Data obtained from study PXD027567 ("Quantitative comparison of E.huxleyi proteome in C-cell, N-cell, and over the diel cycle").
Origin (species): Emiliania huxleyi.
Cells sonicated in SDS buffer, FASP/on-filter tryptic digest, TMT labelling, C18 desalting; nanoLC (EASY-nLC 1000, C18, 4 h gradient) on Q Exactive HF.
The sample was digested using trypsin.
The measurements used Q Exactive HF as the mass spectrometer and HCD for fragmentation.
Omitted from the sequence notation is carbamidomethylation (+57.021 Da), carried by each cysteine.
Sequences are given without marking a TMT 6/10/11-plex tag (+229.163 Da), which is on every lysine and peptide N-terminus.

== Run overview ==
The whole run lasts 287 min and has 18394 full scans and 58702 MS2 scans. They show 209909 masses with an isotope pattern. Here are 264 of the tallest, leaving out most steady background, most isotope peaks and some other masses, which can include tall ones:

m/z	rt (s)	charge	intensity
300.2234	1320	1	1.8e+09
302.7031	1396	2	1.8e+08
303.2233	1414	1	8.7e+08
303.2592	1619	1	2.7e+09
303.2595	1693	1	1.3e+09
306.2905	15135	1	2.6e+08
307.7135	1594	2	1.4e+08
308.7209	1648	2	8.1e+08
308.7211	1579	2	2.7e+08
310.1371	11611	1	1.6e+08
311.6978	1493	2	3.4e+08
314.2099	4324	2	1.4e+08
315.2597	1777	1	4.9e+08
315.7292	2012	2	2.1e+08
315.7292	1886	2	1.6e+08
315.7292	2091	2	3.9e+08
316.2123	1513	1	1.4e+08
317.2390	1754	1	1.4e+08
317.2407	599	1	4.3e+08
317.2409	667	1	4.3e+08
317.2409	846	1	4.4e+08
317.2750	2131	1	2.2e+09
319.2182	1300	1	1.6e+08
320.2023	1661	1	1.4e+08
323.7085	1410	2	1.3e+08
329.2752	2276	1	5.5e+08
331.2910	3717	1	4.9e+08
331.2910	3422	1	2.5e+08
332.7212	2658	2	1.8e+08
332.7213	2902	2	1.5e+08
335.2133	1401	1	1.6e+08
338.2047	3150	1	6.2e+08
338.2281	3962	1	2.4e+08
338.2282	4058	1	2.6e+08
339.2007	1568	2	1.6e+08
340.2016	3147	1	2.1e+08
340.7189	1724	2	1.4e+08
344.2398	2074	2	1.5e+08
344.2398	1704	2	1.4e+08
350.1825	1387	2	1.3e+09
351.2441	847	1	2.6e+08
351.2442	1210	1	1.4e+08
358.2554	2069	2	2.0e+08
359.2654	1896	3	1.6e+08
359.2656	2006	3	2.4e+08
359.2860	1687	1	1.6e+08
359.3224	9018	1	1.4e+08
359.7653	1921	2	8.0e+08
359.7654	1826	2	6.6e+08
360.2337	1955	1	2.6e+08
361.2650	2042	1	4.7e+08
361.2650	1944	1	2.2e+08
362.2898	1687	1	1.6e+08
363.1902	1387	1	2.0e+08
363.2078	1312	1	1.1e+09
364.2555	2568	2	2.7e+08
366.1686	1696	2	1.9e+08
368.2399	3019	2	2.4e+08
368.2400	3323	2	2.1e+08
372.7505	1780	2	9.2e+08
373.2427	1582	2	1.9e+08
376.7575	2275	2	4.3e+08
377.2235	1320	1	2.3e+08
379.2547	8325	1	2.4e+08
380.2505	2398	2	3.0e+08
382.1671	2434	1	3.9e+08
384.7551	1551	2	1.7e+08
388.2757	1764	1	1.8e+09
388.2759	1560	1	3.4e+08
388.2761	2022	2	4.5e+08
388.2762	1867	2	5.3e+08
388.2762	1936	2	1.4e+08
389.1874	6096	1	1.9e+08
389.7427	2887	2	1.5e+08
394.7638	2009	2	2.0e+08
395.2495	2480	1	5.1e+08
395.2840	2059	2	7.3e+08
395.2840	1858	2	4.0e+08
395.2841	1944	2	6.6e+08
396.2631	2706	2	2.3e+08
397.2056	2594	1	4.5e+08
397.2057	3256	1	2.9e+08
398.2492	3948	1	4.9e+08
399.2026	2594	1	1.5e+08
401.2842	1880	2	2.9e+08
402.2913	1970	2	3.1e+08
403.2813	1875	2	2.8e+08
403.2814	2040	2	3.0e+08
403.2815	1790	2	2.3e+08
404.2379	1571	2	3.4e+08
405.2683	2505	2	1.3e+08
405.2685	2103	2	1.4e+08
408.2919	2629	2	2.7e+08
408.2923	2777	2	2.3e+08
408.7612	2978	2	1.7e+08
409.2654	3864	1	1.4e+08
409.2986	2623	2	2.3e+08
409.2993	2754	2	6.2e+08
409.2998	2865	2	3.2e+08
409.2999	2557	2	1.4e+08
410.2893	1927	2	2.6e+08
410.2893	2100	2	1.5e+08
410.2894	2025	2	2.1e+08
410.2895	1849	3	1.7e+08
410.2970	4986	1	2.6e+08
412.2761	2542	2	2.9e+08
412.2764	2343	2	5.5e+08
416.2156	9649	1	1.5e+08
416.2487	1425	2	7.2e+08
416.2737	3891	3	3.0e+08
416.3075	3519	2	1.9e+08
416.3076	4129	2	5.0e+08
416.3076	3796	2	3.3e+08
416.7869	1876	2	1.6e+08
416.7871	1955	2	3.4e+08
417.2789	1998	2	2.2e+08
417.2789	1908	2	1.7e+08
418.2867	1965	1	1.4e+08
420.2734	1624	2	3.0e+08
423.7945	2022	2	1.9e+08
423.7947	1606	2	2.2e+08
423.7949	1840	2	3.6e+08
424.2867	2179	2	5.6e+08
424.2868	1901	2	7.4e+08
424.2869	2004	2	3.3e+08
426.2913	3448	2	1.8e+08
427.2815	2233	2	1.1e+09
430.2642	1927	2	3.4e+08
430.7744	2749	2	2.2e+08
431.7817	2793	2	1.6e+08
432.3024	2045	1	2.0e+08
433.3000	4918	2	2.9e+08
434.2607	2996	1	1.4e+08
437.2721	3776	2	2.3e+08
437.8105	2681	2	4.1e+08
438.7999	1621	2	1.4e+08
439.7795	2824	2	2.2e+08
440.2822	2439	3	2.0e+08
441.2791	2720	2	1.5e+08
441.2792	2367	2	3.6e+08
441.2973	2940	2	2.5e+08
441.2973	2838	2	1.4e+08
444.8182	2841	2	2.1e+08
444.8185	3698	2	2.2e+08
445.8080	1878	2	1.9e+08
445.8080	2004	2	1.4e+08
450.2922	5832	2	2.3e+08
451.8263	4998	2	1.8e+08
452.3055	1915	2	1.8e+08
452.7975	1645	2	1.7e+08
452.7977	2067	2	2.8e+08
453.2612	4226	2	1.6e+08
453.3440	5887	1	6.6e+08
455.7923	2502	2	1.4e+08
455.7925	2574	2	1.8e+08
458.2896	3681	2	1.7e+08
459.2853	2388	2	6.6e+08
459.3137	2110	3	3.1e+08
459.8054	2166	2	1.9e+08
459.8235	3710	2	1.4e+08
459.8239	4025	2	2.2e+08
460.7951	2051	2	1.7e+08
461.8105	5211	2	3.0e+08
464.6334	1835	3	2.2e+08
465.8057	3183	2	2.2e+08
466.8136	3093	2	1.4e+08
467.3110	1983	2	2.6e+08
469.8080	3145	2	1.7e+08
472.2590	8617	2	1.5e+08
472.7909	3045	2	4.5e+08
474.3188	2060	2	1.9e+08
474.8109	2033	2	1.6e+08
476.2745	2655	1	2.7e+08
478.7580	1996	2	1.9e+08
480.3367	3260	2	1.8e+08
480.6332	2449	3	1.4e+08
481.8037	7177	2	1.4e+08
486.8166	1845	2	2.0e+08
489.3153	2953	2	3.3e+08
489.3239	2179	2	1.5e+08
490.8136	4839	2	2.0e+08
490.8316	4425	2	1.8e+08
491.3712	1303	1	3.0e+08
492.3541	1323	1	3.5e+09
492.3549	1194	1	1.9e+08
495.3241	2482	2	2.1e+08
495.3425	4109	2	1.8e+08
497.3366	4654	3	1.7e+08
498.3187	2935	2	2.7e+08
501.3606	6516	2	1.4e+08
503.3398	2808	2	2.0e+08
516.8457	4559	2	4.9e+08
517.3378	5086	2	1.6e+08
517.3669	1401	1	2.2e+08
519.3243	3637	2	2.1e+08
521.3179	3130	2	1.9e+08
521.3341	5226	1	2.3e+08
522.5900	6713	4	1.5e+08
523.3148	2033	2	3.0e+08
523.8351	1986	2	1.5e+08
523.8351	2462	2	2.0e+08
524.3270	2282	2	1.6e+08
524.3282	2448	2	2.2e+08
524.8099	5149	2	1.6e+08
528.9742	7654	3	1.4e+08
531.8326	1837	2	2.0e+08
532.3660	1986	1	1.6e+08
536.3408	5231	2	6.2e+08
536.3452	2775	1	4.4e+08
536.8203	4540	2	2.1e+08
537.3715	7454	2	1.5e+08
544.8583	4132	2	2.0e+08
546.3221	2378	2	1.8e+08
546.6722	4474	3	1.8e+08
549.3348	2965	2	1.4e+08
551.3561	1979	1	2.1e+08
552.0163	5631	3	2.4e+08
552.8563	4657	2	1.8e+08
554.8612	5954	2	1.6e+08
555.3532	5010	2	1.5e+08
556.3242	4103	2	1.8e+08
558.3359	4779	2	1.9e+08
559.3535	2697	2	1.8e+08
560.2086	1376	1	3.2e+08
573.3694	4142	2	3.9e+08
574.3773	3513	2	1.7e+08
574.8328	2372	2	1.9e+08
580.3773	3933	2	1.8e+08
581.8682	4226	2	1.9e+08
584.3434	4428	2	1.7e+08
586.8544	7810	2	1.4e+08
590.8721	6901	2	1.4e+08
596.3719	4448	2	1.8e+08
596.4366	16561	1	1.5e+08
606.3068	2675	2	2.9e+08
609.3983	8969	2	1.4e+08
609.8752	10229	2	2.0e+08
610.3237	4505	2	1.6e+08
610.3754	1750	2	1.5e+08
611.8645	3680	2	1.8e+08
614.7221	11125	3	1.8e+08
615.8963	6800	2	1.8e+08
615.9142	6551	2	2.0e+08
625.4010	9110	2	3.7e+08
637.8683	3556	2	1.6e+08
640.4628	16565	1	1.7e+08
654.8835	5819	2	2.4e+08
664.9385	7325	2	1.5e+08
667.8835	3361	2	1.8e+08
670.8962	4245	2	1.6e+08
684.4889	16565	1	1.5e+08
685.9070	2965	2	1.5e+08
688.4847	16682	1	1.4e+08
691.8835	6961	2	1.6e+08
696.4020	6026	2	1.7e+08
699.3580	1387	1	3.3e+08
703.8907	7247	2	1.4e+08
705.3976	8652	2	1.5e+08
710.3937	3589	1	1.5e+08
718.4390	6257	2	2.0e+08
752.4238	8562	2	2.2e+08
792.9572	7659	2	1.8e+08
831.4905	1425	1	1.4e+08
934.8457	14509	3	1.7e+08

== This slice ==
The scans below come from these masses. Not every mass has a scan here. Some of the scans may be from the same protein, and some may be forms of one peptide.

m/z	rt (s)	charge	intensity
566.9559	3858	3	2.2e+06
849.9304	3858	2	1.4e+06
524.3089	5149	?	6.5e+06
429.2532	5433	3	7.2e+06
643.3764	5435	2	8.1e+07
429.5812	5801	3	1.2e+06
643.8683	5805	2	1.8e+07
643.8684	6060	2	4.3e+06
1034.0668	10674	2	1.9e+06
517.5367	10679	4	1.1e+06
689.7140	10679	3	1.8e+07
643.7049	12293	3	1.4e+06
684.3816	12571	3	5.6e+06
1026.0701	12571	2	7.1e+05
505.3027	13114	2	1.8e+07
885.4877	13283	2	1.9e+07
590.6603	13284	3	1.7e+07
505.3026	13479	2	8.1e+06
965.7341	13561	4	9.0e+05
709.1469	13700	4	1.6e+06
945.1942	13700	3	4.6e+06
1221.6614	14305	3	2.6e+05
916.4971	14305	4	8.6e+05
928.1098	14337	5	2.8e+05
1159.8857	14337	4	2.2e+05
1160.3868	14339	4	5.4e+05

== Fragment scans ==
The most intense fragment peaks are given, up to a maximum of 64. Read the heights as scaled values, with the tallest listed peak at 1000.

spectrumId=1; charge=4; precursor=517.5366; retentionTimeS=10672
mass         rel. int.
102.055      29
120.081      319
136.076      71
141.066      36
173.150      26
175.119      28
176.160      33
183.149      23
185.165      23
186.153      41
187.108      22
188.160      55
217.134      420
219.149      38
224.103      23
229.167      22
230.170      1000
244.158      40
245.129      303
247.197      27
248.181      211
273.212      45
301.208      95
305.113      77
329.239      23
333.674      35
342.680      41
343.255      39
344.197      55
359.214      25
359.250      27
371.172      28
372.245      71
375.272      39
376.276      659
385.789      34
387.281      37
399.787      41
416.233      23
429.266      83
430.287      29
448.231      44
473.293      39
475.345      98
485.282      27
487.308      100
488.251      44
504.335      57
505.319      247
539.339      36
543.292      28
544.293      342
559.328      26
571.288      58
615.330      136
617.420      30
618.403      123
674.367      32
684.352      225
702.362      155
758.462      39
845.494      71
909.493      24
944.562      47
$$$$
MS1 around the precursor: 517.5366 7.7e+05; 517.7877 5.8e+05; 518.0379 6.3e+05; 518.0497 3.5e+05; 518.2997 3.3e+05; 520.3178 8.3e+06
Ranked matches:
* AAGDASLPFVSGM[Oxidation]LEK	very high, 99%
Protein: Light harvesting protein (Lhcf21_1, R1CGG7)
Peak labels:
230.170: tag ion
376.276: y1
217.134: int(PF-CO)
544.293: b4
120.081: F immonium
245.129: int(PF)
505.319: y2
684.352: b6-H2O
702.362: b6
615.330: b5
618.403: y3
487.308: y2-H2O
301.208: b1
429.266: b3
372.245: b2
845.494: y6-CH4SO
344.197: int(PFV)
944.562: y7-CH4SO
273.212: a1
488.251: int(PFVSG)
244.158: y2-H2O(2+)
758.462: y5-CH4SO
674.367: a6
102.055: E immonium
359.250: y1-NH3
909.493: y6
187.108: int(VS)

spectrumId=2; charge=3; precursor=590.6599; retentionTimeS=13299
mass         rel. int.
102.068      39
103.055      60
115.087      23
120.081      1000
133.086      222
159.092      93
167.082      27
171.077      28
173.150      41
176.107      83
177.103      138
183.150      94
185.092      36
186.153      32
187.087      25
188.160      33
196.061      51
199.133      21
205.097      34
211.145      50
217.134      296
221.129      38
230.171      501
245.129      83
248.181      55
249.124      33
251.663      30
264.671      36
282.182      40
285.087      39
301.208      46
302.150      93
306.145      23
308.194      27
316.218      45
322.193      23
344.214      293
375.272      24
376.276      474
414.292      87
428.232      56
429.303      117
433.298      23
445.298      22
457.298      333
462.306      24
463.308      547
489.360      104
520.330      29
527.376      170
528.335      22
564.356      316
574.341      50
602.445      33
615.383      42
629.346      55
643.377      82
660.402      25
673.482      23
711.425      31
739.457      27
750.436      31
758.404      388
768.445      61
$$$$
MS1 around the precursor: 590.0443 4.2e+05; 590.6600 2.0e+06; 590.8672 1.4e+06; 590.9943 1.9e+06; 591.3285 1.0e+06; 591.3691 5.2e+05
Ranked matches:
* NLWDPFGFTSK	very high, 99%
Protein: Light harvesting protein (Lhcf21_1, R1CGG7)
Peak labels:
120.081: F immonium
463.308: y2
230.171: tag ion
376.276: y1
758.404: b4
457.298: b2
564.356: y3
217.134: int(PF-CO)
344.214: b1
177.103: int(FG-CO)
429.303: a2
302.150: int(PFG)
159.092: W immonium
245.129: int(PF)
643.377: b3
768.445: y5
316.218: a1
615.383: a3
221.129: int(FT-CO)
205.097: int(FG)
249.124: int(FT)
750.436: y5-H2O
711.425: y4
306.145: int(GFT)
445.298: y2-H2O

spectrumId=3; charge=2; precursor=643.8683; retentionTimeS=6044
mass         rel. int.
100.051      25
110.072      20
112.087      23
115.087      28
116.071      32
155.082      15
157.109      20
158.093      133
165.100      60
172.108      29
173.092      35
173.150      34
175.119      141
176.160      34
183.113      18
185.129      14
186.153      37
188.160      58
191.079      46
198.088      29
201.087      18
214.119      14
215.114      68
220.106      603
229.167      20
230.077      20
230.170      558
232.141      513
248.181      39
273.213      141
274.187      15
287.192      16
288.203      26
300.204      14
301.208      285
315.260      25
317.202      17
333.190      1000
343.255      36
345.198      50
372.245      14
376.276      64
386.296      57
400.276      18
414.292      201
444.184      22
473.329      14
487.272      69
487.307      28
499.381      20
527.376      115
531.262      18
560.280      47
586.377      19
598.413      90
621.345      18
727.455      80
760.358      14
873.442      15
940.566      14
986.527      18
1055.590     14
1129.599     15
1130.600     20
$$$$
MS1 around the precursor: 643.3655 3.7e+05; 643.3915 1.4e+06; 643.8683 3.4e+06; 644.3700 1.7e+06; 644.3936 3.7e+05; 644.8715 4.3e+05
Ranked matches:
* ALLAEVNN[Deamidated]GR	very high, 99%
Protein: Light harvesting protein (Lhcf21_1, R1CGG7)
Peak labels:
230.170: tag ion
232.141: y2
301.208: b1
414.292: b2
273.213: a1
175.119: y1
158.093: y1-NH3
527.376: b3
598.413: b4
727.455: b5
215.114: y2-NH3
386.296: a2
560.280: y5
112.087: R-NH3 immonium
444.184: y4-NH3
499.381: a3
157.109: y1-H2O
986.527: y9
873.442: y8
1055.590: b8
940.566: b7
760.358: y7

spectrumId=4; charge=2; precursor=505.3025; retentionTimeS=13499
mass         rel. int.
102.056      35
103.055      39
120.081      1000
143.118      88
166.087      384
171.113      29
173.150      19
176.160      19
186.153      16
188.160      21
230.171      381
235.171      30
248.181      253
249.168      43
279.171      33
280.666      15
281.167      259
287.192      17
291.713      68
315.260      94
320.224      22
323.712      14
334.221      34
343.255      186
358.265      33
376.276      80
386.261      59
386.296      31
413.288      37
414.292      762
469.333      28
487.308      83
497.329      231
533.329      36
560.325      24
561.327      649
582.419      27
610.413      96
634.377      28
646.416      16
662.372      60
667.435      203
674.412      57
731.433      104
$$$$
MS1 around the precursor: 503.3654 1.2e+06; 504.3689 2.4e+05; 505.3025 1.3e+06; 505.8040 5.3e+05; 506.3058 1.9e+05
Ranked matches:
* LAM[Oxidation]IGIF	very low, 35%
* LAM[Oxidation]IGLF	very low, 30%
* LAM[Oxidation]LGLF	very low, 30%
The sequence fits with Ile and with Leu.
Protein: Light harvesting protein (Lhcf21_1, R1CGG7)
Peak labels (first sequence):
120.081: F immonium
414.292: b2
561.327: b3
166.087: y1
230.171: tag ion
497.329: b3-CH4SO
667.435: b5-CH4SO
343.255: b1
731.433: b5
610.413: b4-CH4SO
315.260: a1
143.118: int(IG-CO)
674.412: b4
533.329: a3
279.171: y2
386.296: a2
171.113: int(IG)
646.416: a4

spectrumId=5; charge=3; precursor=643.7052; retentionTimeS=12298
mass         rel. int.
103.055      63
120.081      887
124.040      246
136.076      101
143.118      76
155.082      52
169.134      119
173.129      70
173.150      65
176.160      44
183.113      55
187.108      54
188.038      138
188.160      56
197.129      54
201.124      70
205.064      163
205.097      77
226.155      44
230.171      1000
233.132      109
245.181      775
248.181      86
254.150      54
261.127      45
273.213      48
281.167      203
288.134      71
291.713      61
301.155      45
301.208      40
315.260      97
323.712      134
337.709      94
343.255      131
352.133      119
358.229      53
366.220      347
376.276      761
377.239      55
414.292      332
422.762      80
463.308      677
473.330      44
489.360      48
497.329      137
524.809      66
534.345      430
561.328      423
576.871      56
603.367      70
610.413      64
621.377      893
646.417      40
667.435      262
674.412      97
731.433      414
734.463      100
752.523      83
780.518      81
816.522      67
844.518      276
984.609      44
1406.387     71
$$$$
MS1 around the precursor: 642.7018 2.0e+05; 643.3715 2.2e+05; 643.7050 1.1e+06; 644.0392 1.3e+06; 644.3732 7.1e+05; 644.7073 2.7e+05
Ranked matches:
* LAM[Oxidation]IGIFGM[Oxidation]ISASK	very high, 99%
Protein: Light harvesting protein (Lhcf21_1, R1CGG7)
Peak labels:
230.171: tag ion
621.377: y4
120.081: F immonium
376.276: y1
463.308: y2
534.345: y3
561.328: b3
731.433: b5
414.292: b2
844.518: b6
667.435: b5-CH4SO
205.064: int(GM[Oxidation])
497.329: b3-CH4SO
343.255: b1
352.133: int(FGM[Oxidation])
233.132: int(M[Oxidation]I-CO)
734.463: y5
315.260: a1
674.412: b4
780.518: b6-CH4SO
205.097: int(FG)
201.124: int(IS)
173.129: int(IS-CO)
603.367: y4-H2O
816.522: a6
610.413: b4-CH4SO
183.113: int(IS-H2O)
261.127: int(M[Oxidation]I)
984.609: b8-CH4SO
646.417: a4

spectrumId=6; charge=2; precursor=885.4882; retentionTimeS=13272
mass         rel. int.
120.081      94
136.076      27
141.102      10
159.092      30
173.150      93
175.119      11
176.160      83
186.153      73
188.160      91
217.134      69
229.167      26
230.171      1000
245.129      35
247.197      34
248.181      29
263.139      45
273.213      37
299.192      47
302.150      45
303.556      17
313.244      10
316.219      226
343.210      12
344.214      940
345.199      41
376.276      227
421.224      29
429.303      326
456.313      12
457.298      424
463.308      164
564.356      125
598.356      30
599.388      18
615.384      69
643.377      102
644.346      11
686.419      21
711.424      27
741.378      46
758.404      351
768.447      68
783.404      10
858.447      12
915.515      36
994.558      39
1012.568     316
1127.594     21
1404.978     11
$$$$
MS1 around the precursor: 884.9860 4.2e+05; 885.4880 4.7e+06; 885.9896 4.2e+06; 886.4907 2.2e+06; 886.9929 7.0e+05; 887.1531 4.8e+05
The same neutral mass as scan 2, in a different charge state and at about the same time. The peaks in common include scan 2's b2, b3, b4, y1, y2, y3, y4 and y5.
Ranked matches:
* NLWDPFGFTSK	very high, 99%
Protein: Light harvesting protein (Lhcf21_1, R1CGG7)
Peak labels:
230.171: tag ion
344.214: b1
457.298: b2
758.404: b4
429.303: a2
1012.568: y7
376.276: y1
316.219: a1
463.308: y2
564.356: y3
643.377: b3
120.081: F immonium
615.384: a3
217.134: int(PF-CO)
768.447: y5
741.378: b4-NH3
302.150: int(PFG)
994.558: y7-H2O
915.515: y6
245.129: int(PF)
159.092: W immonium
711.424: y4
1127.594: y8

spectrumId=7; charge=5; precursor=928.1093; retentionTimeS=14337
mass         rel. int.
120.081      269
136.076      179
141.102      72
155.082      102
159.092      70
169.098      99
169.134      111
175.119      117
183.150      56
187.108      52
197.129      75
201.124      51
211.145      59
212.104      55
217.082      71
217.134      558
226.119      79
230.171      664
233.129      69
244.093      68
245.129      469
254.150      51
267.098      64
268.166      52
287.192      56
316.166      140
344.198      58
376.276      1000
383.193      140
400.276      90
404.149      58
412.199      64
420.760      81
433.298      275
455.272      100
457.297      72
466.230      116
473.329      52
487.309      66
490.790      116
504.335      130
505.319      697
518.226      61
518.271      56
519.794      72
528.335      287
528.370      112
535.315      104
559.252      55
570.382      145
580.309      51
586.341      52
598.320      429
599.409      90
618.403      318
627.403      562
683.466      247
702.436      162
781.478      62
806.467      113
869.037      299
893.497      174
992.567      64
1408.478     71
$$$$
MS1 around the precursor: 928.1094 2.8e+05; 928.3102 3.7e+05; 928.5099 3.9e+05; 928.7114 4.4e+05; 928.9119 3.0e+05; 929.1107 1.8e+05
Compared with scan 1, this peptide measures about 2569.39 Da heavier. The peaks in common include scan 1's y1, y2 and y3.
Ranked matches:
* GLQVPGLDTVGIKPYAGEVM[Oxidation]APFAAGDASLPFVSGMLEK	high, 90%
Protein: Light harvesting protein (Lhcf21_1, R1CGG7)
Peak labels:
376.276: y1
505.319: y2
230.171: tag ion
627.403: b4
217.134: int(PF-CO)
245.129: int(PF)
618.403: y3
869.037: b13(2+)
528.335: b3
120.081: F immonium
136.076: Y immonium
893.497: y6
383.193: int(PGLD)
316.166: int(APF)
806.467: y5
528.370: int(GIK)
169.134: int(VP-CO)
155.082: int(PG)
169.098: int(AP)
599.409: a4
400.276: b2
197.129: int(VP)
141.102: int(AP-CO)
217.082: int(DT)
244.093: int(AGD)
487.309: y2-H2O
992.567: y7
781.478: b6
518.226: int(PYAGE)
211.145: int(LP)
344.198: int(PFV)
287.192: b1
183.150: int(LP-CO)
559.252: int(PFAAGD)
268.166: int(PGL)
187.108: int(VS)
254.150: int(VPG)
201.124: int(TV)

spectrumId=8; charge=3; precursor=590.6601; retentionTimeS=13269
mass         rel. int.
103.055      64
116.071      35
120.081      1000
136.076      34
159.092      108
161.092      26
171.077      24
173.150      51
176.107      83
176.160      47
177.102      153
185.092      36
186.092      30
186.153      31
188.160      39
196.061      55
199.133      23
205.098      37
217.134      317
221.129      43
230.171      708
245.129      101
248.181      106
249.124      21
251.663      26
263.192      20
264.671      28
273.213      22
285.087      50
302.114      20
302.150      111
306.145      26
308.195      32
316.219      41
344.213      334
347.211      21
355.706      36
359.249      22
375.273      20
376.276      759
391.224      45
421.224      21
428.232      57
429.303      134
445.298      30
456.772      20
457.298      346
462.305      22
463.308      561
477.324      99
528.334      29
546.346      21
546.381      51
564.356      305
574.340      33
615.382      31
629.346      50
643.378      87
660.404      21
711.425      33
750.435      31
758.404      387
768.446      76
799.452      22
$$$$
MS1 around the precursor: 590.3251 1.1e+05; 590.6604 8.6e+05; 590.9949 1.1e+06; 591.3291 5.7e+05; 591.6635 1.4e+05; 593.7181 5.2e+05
Same precursor as scan 2. Shared peaks include that scan's b2, b3, b4, y1, y2, y3, y4 and y5.
Ranked matches:
* NLWDPFGFTSK	very high, 99%
Protein: Light harvesting protein (Lhcf21_1, R1CGG7)
Peak labels:
120.081: F immonium
376.276: y1
230.171: tag ion
463.308: y2
758.404: b4
457.298: b2
344.213: b1
217.134: int(PF-CO)
564.356: y3
177.102: int(FG-CO)
429.303: a2
302.150: int(PFG)
159.092: W immonium
245.129: int(PF)
643.378: b3
768.446: y5
221.129: int(FT-CO)
316.219: a1
205.098: int(FG)
711.425: y4
615.382: a3
750.435: y5-H2O
445.298: y2-H2O
306.145: int(GFT)
359.249: y1-NH3
249.124: int(FT)
347.211: y4-H2O(2+)
546.346: y3-H2O
302.114: int(WD)

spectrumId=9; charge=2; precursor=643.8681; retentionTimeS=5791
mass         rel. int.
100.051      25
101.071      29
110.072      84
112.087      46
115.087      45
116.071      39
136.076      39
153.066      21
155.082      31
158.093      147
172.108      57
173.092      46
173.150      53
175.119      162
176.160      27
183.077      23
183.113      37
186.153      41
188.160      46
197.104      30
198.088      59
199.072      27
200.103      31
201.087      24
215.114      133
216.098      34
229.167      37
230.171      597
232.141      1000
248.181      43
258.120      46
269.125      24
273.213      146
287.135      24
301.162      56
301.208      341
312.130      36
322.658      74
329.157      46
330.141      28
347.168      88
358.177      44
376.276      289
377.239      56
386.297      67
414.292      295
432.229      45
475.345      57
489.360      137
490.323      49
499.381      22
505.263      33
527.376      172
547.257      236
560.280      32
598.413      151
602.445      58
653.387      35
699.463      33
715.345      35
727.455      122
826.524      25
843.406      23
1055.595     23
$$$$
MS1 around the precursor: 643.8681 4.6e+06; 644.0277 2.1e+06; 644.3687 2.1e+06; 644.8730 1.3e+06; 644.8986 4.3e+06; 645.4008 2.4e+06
Same precursor as scan 3, but 4 min earlier. Shared peaks include scan 3's b2, b3, b4, b5, b8, y1, y2 and y5.
Ranked matches:
* ALLAEVNN[Deamidated]GR	very high, 99%
Protein: Light harvesting protein (Lhcf21_1, R1CGG7)
Peak labels:
232.141: y2
230.171: tag ion
301.208: b1
414.292: b2
527.376: b3
175.119: y1
598.413: b4
158.093: y1-NH3
273.213: a1
215.114: y2-NH3
727.455: b5
347.168: y3
386.297: a2
173.092: int(AE-CO)
329.157: y3-H2O
112.087: R-NH3 immonium
699.463: a5
560.280: y5
330.141: y3-NH3
826.524: b6
201.087: int(AE)
1055.595: b8
183.077: int(AE-H2O)
499.381: a3

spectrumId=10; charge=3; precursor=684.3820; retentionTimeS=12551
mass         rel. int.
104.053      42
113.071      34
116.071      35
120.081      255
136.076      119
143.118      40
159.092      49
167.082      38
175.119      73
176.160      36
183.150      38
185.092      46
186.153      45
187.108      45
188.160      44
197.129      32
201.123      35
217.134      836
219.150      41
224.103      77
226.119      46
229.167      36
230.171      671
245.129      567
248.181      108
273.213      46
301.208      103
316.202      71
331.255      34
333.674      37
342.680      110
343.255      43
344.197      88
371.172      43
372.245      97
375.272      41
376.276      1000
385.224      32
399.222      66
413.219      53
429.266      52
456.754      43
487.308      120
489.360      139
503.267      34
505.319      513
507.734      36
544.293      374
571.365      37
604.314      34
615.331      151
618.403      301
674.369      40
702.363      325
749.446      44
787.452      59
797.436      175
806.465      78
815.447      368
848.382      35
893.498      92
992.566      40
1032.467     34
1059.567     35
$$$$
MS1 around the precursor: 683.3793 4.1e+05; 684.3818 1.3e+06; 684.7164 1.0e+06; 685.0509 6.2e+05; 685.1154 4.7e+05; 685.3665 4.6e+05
Relative to scan 1, the neutral mass is about 15.99 Da lighter. Shared peaks include that scan's b2, b3, b4, b5, b6, y1, y2 and y3. Moved by the same mass: that scan's y6 to 893.498.
Ranked matches:
* AAGDASLPFVSGMLEK	very high, 99%
Protein: Light harvesting protein (Lhcf21_1, R1CGG7)
Peak labels:
376.276: y1
217.134: int(PF-CO)
230.171: tag ion
245.129: int(PF)
505.319: y2
544.293: b4
815.447: b7
702.363: b6
618.403: y3
120.081: F immonium
797.436: b7-H2O
615.331: b5
487.308: y2-H2O
301.208: b1
372.245: b2
893.498: y6
344.197: int(PFV)
806.465: y5
787.452: a7
429.266: b3
273.213: a1
187.108: int(VS)
749.446: y4
104.053: M immonium
674.369: a6
992.566: y7
1059.567: b9
201.123: int(SL)

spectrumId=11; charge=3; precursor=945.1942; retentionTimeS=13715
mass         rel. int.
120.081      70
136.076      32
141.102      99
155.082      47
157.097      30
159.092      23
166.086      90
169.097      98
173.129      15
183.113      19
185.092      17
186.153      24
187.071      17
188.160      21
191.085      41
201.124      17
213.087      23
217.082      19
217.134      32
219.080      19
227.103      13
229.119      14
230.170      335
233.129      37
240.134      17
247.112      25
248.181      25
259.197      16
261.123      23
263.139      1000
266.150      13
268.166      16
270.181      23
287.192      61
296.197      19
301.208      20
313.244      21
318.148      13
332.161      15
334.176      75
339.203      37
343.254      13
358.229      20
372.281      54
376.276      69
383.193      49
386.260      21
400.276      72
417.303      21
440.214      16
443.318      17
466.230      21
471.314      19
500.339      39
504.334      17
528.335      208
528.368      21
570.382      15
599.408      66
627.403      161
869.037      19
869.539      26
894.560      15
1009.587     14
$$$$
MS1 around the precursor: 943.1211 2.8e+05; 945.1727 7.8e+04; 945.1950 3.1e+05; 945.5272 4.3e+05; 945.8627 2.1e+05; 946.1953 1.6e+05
Against scan 7, the neutral mass is about 1802.95 Da lighter. The peaks in common include scan 7's b1, b2, b3, b4 and b13(2+).
Ranked matches:
* GLQVPGLDTVGIKPYAGEVM[Oxidation]APF	high, 85%
Protein: Light harvesting protein (Lhcf21_1, R1CGG7)
Peak labels:
263.139: y2
230.170: tag ion
528.335: b3
627.403: b4
141.102: int(AP-CO)
169.097: int(AP)
166.086: y1
334.176: y3
400.276: b2
120.081: F immonium
599.408: a4
287.192: b1
372.281: a2
383.193: int(PGLD)
155.082: int(PG)
191.085: int(M[Oxidation]A-CO)
500.339: a3
233.129: int(PY-CO)
136.076: Y immonium
157.097: int(VG)
869.539: b13(2+) iso1
247.112: int(VM[Oxidation])
270.181: int(VGI)
261.123: int(PY)
528.368: int(GIK)
869.037: b13(2+)
183.113: int(TV-H2O)
217.082: int(DT)
219.080: int(M[Oxidation]A)
201.124: int(TV)
187.071: int(GE)
268.166: int(PGL)
259.197: a1
332.161: int(PYA)
894.560: b7
173.129: int(TV-CO)
1009.587: b8
229.119: int(LD)
318.148: int(VM[Oxidation]A)

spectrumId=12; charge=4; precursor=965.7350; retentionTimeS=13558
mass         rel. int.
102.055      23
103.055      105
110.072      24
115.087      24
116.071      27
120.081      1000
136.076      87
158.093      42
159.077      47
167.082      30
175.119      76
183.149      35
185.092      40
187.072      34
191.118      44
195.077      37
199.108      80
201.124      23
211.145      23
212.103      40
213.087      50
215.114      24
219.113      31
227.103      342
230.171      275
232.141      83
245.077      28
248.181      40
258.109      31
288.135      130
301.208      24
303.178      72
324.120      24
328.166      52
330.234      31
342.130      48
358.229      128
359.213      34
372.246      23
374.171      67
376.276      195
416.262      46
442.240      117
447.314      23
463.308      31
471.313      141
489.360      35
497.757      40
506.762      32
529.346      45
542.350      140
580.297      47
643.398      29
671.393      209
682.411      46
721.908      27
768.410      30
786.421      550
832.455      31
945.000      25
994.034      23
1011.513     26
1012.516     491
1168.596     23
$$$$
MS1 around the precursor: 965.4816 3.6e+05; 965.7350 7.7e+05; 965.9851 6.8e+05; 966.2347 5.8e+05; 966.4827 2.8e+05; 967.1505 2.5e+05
Ranked matches:
* QLAEDPEFASAAGEYVDEM[Oxidation]KEELSSELLAGR with an M+1 precursor	high, 90%
Protein: STI1 domain-containing protein (EHUX00137_LOCUS27349, A0A7S3SUV1)
Peak labels:
120.081: F immonium
786.421: b5
1012.516: b7
227.103: int(PE)
230.171: tag ion
671.393: b4
471.313: b2
542.350: b3
358.229: b1
136.076: Y immonium
232.141: y2
199.108: int(PE-CO)
175.119: y1
303.178: y3
374.171: int(PEF)
213.087: int(DP)
342.130: int(EDP)
159.077: int(AS)
416.262: y4
529.346: y5
191.118: int(FA-CO)
158.093: y1-NH3
185.092: int(DP-CO)
187.072: int(GE)
330.234: a1
258.109: int(AGE)
219.113: int(FA)
832.455: y8
768.410: b5-H2O
643.398: a4
245.077: int(ED)
324.120: int(EDP-H2O)
215.114: y2-NH3
102.055: E immonium
201.124: int(LS)

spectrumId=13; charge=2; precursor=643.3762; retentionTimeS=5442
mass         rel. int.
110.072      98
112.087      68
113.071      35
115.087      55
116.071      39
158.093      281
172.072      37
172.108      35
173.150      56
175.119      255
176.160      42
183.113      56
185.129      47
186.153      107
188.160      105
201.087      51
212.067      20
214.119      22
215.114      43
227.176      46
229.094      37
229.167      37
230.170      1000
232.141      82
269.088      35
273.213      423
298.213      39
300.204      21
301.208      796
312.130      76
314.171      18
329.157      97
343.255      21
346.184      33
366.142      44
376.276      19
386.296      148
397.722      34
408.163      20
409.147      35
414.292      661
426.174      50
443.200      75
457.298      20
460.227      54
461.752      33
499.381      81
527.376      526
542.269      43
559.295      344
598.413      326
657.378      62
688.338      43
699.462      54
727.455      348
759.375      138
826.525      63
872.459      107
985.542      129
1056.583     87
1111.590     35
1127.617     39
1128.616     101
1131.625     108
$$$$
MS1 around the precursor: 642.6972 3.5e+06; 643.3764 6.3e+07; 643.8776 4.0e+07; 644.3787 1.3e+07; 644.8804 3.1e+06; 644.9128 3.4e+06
Against scan 9, this peptide measures about 0.98 Da lighter. Shared peaks include that scan's b1, b2, b3, b4, b5, b6, y1 and y2. Shifted by that mass: that scan's y3 to 346.184, y5 to 559.295.
Ranked matches:
* ALLAEVNNGR	very high, 99%
Protein: Light harvesting protein (Lhcf21_1, R1CGG7)
Peak labels:
230.170: tag ion
301.208: b1
414.292: b2
527.376: b3
273.213: a1
727.455: b5
559.295: y5
598.413: b4
158.093: y1-NH3
175.119: y1
386.296: a2
759.375: y7
985.542: y9
872.459: y8
329.157: y3-NH3
232.141: y2
499.381: a3
443.200: y4-NH3
112.087: R-NH3 immonium
826.525: b6
699.462: a5
460.227: y4
201.087: int(AE)
185.129: int(LA)
227.176: int(LL)
215.114: y2-NH3
542.269: y5-NH3
688.338: y6
298.213: int(LLA)
172.072: int(NG)
229.094: int(NN)
346.184: y3
214.119: int(VN)
314.171: int(LAE)

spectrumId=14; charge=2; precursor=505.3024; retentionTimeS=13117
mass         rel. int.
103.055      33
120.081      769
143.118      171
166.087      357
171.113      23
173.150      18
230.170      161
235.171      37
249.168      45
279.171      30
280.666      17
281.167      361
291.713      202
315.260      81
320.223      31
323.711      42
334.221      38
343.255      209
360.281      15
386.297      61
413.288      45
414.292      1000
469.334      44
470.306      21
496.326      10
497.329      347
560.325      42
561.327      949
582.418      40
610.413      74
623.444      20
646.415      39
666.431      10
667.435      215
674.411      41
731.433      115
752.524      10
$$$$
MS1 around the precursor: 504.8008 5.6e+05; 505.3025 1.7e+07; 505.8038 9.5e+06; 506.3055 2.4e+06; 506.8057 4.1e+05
Ranked matches:
* LAM[Oxidation]IGIF	very low, 35%
* LAM[Oxidation]IGLF	very low, 30%
* LAM[Oxidation]LGLF	very low, 30%
The sequence fits with Ile and with Leu.
Protein: Light harvesting protein (Lhcf21_1, R1CGG7)
Peak labels (first sequence):
414.292: b2
561.327: b3
120.081: F immonium
166.087: y1
497.329: b3-CH4SO
667.435: b5-CH4SO
343.255: b1
143.118: int(IG-CO)
230.170: tag ion
731.433: b5
315.260: a1
610.413: b4-CH4SO
386.297: a2
674.411: b4
646.415: a4
279.171: y2
171.113: int(IG)

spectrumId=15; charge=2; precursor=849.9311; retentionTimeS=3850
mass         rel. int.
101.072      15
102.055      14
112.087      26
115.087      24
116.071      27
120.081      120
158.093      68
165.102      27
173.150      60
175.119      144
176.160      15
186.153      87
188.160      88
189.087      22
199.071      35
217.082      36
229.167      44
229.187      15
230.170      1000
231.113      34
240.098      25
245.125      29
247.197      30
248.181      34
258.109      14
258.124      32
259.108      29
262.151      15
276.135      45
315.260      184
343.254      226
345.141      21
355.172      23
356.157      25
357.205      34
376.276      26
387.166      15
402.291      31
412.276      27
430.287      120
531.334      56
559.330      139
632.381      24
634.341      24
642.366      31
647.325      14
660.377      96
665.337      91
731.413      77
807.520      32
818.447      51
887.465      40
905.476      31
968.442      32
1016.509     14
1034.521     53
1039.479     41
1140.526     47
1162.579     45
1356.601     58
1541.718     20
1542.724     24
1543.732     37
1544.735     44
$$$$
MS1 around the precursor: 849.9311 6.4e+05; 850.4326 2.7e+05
Ranked matches:
* LSETASSEQFQSR	very high, 99%
Protein: STI1 domain-containing protein (EHUX00137_LOCUS27349, A0A7S3SUV1)
Peak labels:
230.170: tag ion
343.254: b1
315.260: a1
175.119: y1
559.330: b3
120.081: F immonium
430.287: b2
660.377: b4
665.337: y5
731.413: b5
158.093: y1-NH3
1356.601: y12
531.334: a3
1034.521: b8
818.447: b6
1140.526: y10
1162.579: b9
276.135: int(QF)
1039.479: y9
887.465: b7-H2O
217.082: int(SE)
199.071: int(SE-H2O)
968.442: y8
642.366: b4-H2O
402.291: a2
905.476: b7
245.125: y2-NH3
412.276: b2-H2O
112.087: R-NH3 immonium
240.098: int(EQ-H2O)
632.381: a4
189.087: int(SE-CO)
345.141: int(SEQ)
101.072: Q immonium
262.151: y2
102.055: E immonium
1016.509: b8-H2O
647.325: y5-H2O
258.109: int(EQ)

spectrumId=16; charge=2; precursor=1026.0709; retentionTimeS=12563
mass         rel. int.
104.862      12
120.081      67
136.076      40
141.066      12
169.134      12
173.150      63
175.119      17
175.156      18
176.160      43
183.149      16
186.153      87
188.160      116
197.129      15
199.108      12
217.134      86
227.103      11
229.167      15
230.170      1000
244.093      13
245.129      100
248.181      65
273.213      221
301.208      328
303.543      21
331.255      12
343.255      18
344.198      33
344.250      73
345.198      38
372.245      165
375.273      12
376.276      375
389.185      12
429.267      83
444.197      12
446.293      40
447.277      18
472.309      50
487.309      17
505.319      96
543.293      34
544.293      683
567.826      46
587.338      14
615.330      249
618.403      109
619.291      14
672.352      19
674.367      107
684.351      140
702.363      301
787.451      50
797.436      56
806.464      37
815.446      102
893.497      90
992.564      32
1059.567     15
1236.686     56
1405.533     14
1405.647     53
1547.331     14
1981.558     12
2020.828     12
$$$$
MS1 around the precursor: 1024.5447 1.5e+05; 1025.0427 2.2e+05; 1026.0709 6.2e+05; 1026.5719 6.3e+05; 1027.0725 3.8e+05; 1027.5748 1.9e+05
The same neutral mass as scan 10, in a different charge state and at about the same time. Shared peaks include that scan's b7, b9, y1, y2, y3, y5, y6 and y7.
Ranked matches:
* AAGDASLPFVSGMLEK	very high, 99%
Protein: Light harvesting protein (Lhcf21_1, R1CGG7)
Peak labels:
230.170: tag ion
544.293: b4
376.276: y1
301.208: b1
702.363: b6
615.330: b5
273.213: a1
372.245: b2
684.351: b6-H2O
618.403: y3
674.367: a6
815.446: b7
245.129: int(PF)
505.319: y2
893.497: y6
217.134: int(PF-CO)
429.267: b3
344.250: a2
120.081: F immonium
797.436: b7-H2O
1236.686: y9
787.451: a7
806.464: y5
344.198: int(PFV)
992.564: y7
487.309: y2-H2O
1059.567: b9
619.291: int(PFVSGM)
587.338: a5
244.093: int(AGD)
389.185: int(SGML)

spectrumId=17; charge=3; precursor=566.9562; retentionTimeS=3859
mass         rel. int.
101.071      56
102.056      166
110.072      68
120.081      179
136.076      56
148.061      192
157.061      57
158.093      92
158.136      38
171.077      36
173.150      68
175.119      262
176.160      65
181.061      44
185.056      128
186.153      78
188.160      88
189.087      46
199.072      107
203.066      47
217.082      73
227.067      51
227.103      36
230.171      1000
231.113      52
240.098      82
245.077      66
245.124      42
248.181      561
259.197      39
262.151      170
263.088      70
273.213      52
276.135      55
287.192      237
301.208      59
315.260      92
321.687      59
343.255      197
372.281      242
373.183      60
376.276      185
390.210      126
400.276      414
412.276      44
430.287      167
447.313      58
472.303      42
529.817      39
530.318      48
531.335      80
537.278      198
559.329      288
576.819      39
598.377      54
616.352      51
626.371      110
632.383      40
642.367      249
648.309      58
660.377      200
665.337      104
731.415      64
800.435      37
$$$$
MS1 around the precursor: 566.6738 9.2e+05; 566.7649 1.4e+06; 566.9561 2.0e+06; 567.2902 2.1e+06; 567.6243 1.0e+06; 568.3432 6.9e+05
Same neutral mass as scan 15, at another charge and at about the same time. Shared peaks include scan 15's b1, b2, b3, b4, b5, y1, y2 and y5.
Ranked matches:
* LSETASSEQFQSR	very high, 99%
Protein: STI1 domain-containing protein (EHUX00137_LOCUS27349, A0A7S3SUV1)
Peak labels:
230.171: tag ion
559.329: b3
175.119: y1
642.367: b4-H2O
660.377: b4
537.278: y4
343.255: b1
120.081: F immonium
262.151: y2
430.287: b2
102.056: E immonium
390.210: y3
665.337: y5
315.260: a1
158.093: y1-NH3
531.335: a3
731.415: b5
373.183: y3-NH3
648.309: y5-NH3
101.071: Q immonium
412.276: b2-H2O
245.124: y2-NH3
632.383: a4
800.435: b6-H2O

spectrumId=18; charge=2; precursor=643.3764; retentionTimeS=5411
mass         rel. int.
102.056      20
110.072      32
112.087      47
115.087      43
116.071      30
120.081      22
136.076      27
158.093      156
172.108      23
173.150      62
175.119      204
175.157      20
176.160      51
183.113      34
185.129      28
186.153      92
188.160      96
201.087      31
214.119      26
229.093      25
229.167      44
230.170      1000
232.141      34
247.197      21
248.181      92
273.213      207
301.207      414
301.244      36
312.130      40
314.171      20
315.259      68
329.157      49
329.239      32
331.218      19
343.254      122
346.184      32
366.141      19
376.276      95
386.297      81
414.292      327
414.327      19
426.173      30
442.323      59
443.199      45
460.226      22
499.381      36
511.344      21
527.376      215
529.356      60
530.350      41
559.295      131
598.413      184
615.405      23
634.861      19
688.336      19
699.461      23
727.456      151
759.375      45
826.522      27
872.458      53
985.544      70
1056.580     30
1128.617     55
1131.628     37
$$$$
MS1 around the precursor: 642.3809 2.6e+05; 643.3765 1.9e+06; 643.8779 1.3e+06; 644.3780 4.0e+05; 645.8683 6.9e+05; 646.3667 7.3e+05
The same precursor as scan 13. Shared peaks include scan 13's y2, y3, y4, y5, y6, y7, y8 and y9.
Ranked matches:
* ALLAEVNNGR	very high, 99%
Protein: Light harvesting protein (Lhcf21_1, R1CGG7)
Peak labels:
230.170: tag ion
301.207: b1
414.292: b2
527.376: b3
273.213: a1
175.119: y1
598.413: b4
158.093: y1-NH3
727.456: b5
559.295: y5
386.297: a2
985.544: y9
872.458: y8
329.157: y3-NH3
112.087: R-NH3 immonium
759.375: y7
443.199: y4-NH3
499.381: a3
232.141: y2
346.184: y3
201.087: int(AE)
185.129: int(LA)
826.522: b6
214.119: int(VN)
229.093: int(NN)
699.461: a5
460.226: y4
102.056: E immonium
314.171: int(LAE)
634.861: precursor-NH3(2+)
688.336: y6

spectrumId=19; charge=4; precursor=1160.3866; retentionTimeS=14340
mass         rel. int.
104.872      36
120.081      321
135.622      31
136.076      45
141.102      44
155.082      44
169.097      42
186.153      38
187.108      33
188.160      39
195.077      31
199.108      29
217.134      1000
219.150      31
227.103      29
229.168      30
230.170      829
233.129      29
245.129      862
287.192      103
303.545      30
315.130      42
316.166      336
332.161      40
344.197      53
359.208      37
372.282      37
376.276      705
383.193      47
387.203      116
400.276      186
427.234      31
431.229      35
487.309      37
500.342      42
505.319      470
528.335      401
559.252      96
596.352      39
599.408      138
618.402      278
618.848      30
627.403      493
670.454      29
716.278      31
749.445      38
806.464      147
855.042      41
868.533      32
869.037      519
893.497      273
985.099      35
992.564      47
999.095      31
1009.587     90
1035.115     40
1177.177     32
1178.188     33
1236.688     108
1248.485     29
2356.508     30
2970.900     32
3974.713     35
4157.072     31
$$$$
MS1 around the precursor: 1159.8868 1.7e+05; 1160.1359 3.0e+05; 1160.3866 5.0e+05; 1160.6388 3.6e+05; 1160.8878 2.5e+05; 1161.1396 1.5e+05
Ranked matches:
* GLQVPGLDTVGIKPYAGEVM[Oxidation]APFAAGDASLPFVSGMLEK with an M+2 precursor	high, 85%
Protein: Light harvesting protein (Lhcf21_1, R1CGG7)
Peak labels:
217.134: int(PF-CO)
245.129: int(PF)
230.170: tag ion
376.276: y1
869.037: b13(2+)
627.403: b4
505.319: y2
528.335: b3
316.166: int(APF)
120.081: F immonium
618.402: y3
893.497: y6
400.276: b2
806.464: y5
599.408: a4
387.203: int(APFA)
1236.688: y9
287.192: b1
559.252: int(PFAAGD)
1009.587: b8
344.197: int(PFV)
992.564: y7
383.193: int(PGLD)
136.076: Y immonium
155.082: int(PG)
141.102: int(AP-CO)
315.130: int(AAGD)
169.097: int(AP)
500.342: a3
332.161: int(PYA)
749.445: y4
372.282: a2
487.309: y2-H2O
431.229: int(PFVS)
187.108: int(VS)
1177.177: b19(2+)
999.095: b15(2+)
618.848: y9(2+)

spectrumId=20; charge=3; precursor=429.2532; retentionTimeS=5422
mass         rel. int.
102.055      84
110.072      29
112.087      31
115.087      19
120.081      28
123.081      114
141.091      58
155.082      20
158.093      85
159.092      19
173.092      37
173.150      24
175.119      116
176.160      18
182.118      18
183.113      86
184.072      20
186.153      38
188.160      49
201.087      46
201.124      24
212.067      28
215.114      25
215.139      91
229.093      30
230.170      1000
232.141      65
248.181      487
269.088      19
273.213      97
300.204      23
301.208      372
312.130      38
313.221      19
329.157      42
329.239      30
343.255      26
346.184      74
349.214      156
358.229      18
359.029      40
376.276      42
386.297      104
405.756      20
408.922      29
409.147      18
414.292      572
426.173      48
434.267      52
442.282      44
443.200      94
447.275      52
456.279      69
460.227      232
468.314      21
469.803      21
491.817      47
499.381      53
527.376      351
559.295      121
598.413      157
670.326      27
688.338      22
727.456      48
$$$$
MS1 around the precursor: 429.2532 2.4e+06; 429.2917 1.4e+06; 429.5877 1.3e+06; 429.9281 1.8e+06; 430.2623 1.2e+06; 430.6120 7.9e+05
Same neutral mass as scan 13, at another charge and at about the same time. The peaks in common include that scan's b4, b5, y1, y2, y3, y4, y5 and y6.
Ranked matches:
* ALLAEVNNGR	very high, 99%
Protein: Light harvesting protein (Lhcf21_1, R1CGG7)
Peak labels:
230.170: tag ion
414.292: b2
301.208: b1
527.376: b3
460.227: y4
598.413: b4
559.295: y5
175.119: y1
386.297: a2
273.213: a1
443.200: y4-NH3
158.093: y1-NH3
102.055: E immonium
346.184: y3
232.141: y2
499.381: a3
727.456: b5
201.087: int(AE)
329.157: y3-NH3
173.092: int(AE-CO)
112.087: R-NH3 immonium
229.093: int(NN)
670.326: y6-H2O
215.114: y2-NH3
688.338: y6

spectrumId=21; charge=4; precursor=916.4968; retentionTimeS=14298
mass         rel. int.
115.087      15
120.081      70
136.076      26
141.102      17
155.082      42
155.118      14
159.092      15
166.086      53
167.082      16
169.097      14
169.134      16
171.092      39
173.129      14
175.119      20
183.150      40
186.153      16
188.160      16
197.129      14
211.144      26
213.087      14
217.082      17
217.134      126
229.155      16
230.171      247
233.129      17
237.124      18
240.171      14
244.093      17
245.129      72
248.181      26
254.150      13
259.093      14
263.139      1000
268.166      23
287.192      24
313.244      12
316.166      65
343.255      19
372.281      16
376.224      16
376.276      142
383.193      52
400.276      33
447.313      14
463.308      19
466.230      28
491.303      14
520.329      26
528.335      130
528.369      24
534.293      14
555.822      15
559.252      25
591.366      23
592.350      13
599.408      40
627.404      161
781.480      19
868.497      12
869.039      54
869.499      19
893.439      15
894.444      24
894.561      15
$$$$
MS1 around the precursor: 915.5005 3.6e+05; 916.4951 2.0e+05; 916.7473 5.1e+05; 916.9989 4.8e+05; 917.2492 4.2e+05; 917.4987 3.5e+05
Compared with scan 11, this peptide measures about 829.40 Da heavier. The peaks in common include that scan's b1, b2, b3, b4, b7, b13(2+), y1 and y2.
Ranked matches:
* GLQVPGLDTVGIKPYAGEVM[Oxidation]APFAAGDASLPF	high, 85%
Protein: Light harvesting protein (Lhcf21_1, R1CGG7)
Peak labels:
263.139: y2
230.171: tag ion
627.404: b4
528.335: b3
245.129: y2-H2O
120.081: F immonium
316.166: int(APF)
869.039: b13(2+)
166.086: y1
383.193: int(PGLD)
155.082: int(PG)
183.150: int(LP-CO)
599.408: a4
400.276: b2
211.144: int(LP)
136.076: Y immonium
559.252: int(PFAAGD)
287.192: b1
528.369: int(GIK)
268.166: int(PGL)
781.480: b6
217.082: int(DT)
244.093: int(AGD)
141.102: int(AP-CO)
376.224: y3
169.134: int(VP-CO)
372.281: a2
894.561: b7
534.293: y5
197.129: int(VP)
169.097: int(AP)
254.150: int(VPG)

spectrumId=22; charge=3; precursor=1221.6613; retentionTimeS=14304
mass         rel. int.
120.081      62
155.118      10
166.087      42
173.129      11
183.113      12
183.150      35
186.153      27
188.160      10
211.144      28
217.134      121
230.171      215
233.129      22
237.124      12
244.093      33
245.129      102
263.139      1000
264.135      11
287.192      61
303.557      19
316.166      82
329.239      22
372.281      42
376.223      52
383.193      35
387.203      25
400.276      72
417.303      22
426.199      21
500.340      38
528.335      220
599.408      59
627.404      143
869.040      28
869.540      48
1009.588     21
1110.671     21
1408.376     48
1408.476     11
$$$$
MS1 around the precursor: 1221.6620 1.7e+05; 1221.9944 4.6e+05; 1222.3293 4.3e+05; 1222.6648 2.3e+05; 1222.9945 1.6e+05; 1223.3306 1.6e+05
Same neutral mass as scan 21, at another charge and at about the same time. Recurring here: scan 21's b1, b2, b3, b4, b13(2+), y1, y2 and y3.
Ranked matches:
* GLQVPGLDTVGIKPYAGEVM[Oxidation]APFAAGDASLPF	high, 85%
Protein: Light harvesting protein (Lhcf21_1, R1CGG7)
Peak labels:
263.139: y2
528.335: b3
230.171: tag ion
627.404: b4
245.129: y2-H2O
316.166: int(APF)
400.276: b2
120.081: F immonium
287.192: b1
599.408: a4
376.223: y3
869.540: b13(2+) iso1
372.281: a2
166.087: y1
500.340: a3
383.193: int(PGLD)
183.150: int(LP-CO)
244.093: int(AGD)
211.144: int(LP)
869.040: b13(2+)
387.203: int(APFA)
1009.588: b8

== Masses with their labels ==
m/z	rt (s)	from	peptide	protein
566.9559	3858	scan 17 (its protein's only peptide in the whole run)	LSETASSEQFQSR	STI1 domain-containing protein (A0A7S3SUV1) (rests on one peptide)
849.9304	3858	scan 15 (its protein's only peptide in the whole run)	LSETASSEQFQSR	STI1 domain-containing protein (A0A7S3SUV1) (rests on one peptide)
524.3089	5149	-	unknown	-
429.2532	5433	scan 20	ALLAEVNNGR	Light harvesting protein (R1CGG7)
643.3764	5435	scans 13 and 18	ALLAEVNNGR	Light harvesting protein (R1CGG7)
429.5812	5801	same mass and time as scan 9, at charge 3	ALLAEVNN[Deamidated]GR	Light harvesting protein (R1CGG7)
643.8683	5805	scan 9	ALLAEVNN[Deamidated]GR	Light harvesting protein (R1CGG7)
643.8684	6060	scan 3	ALLAEVNN[Deamidated]GR	Light harvesting protein (R1CGG7)
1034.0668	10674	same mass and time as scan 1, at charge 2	AAGDASLPFVSGM[Oxidation]LEK	Light harvesting protein (R1CGG7)
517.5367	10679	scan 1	AAGDASLPFVSGM[Oxidation]LEK	Light harvesting protein (R1CGG7)
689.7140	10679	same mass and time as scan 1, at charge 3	AAGDASLPFVSGM[Oxidation]LEK	Light harvesting protein (R1CGG7)
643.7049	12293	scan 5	LAM[Oxidation]IGIFGM[Oxidation]ISASK	Light harvesting protein (R1CGG7)
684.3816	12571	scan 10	AAGDASLPFVSGMLEK	Light harvesting protein (R1CGG7)
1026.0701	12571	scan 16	AAGDASLPFVSGMLEK	Light harvesting protein (R1CGG7)
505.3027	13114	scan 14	LAM[Oxidation]IGIF (I or L uncertain)	Light harvesting protein (R1CGG7)
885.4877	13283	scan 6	NLWDPFGFTSK	Light harvesting protein (R1CGG7)
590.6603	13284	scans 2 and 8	NLWDPFGFTSK	Light harvesting protein (R1CGG7)
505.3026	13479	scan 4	LAM[Oxidation]IGIF (I or L uncertain)	Light harvesting protein (R1CGG7)
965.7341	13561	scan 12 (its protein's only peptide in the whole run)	QLAEDPEFASAAGEYVDEM[Oxidation]KEELSSELLAGR with an M+1 precursor	STI1 domain-containing protein (A0A7S3SUV1) (rests on one peptide)
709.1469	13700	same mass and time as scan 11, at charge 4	GLQVPGLDTVGIKPYAGEVM[Oxidation]APF	Light harvesting protein (R1CGG7)
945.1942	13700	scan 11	GLQVPGLDTVGIKPYAGEVM[Oxidation]APF	Light harvesting protein (R1CGG7)
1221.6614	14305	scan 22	GLQVPGLDTVGIKPYAGEVM[Oxidation]APFAAGDASLPF	Light harvesting protein (R1CGG7)
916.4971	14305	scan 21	GLQVPGLDTVGIKPYAGEVM[Oxidation]APFAAGDASLPF	Light harvesting protein (R1CGG7)
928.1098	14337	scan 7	GLQVPGLDTVGIKPYAGEVM[Oxidation]APFAAGDASLPFVSGMLEK	Light harvesting protein (R1CGG7)
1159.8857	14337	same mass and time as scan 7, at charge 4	GLQVPGLDTVGIKPYAGEVM[Oxidation]APFAAGDASLPFVSGMLEK	Light harvesting protein (R1CGG7)
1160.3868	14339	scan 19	GLQVPGLDTVGIKPYAGEVM[Oxidation]APFAAGDASLPFVSGMLEK with an M+2 precursor	Light harvesting protein (R1CGG7)

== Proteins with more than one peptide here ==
- Scans 1, 2, 3, 4, 5, 6, 7, 8, 9, 10, 11, 13, 14, 16, 18, 19, 20, 21 and 22: 8 peptides of Light harvesting protein (Lhcf21_1, R1CGG7). These scans cover residues 173-183 and 192-254 of its 260 residues.
- Scans 12, 15 and 17: 2 peptides of STI1 domain-containing protein (EHUX00137_LOCUS27349, A0A7S3SUV1). These scans cover residues 121-133 and 136-166 of its 192 residues.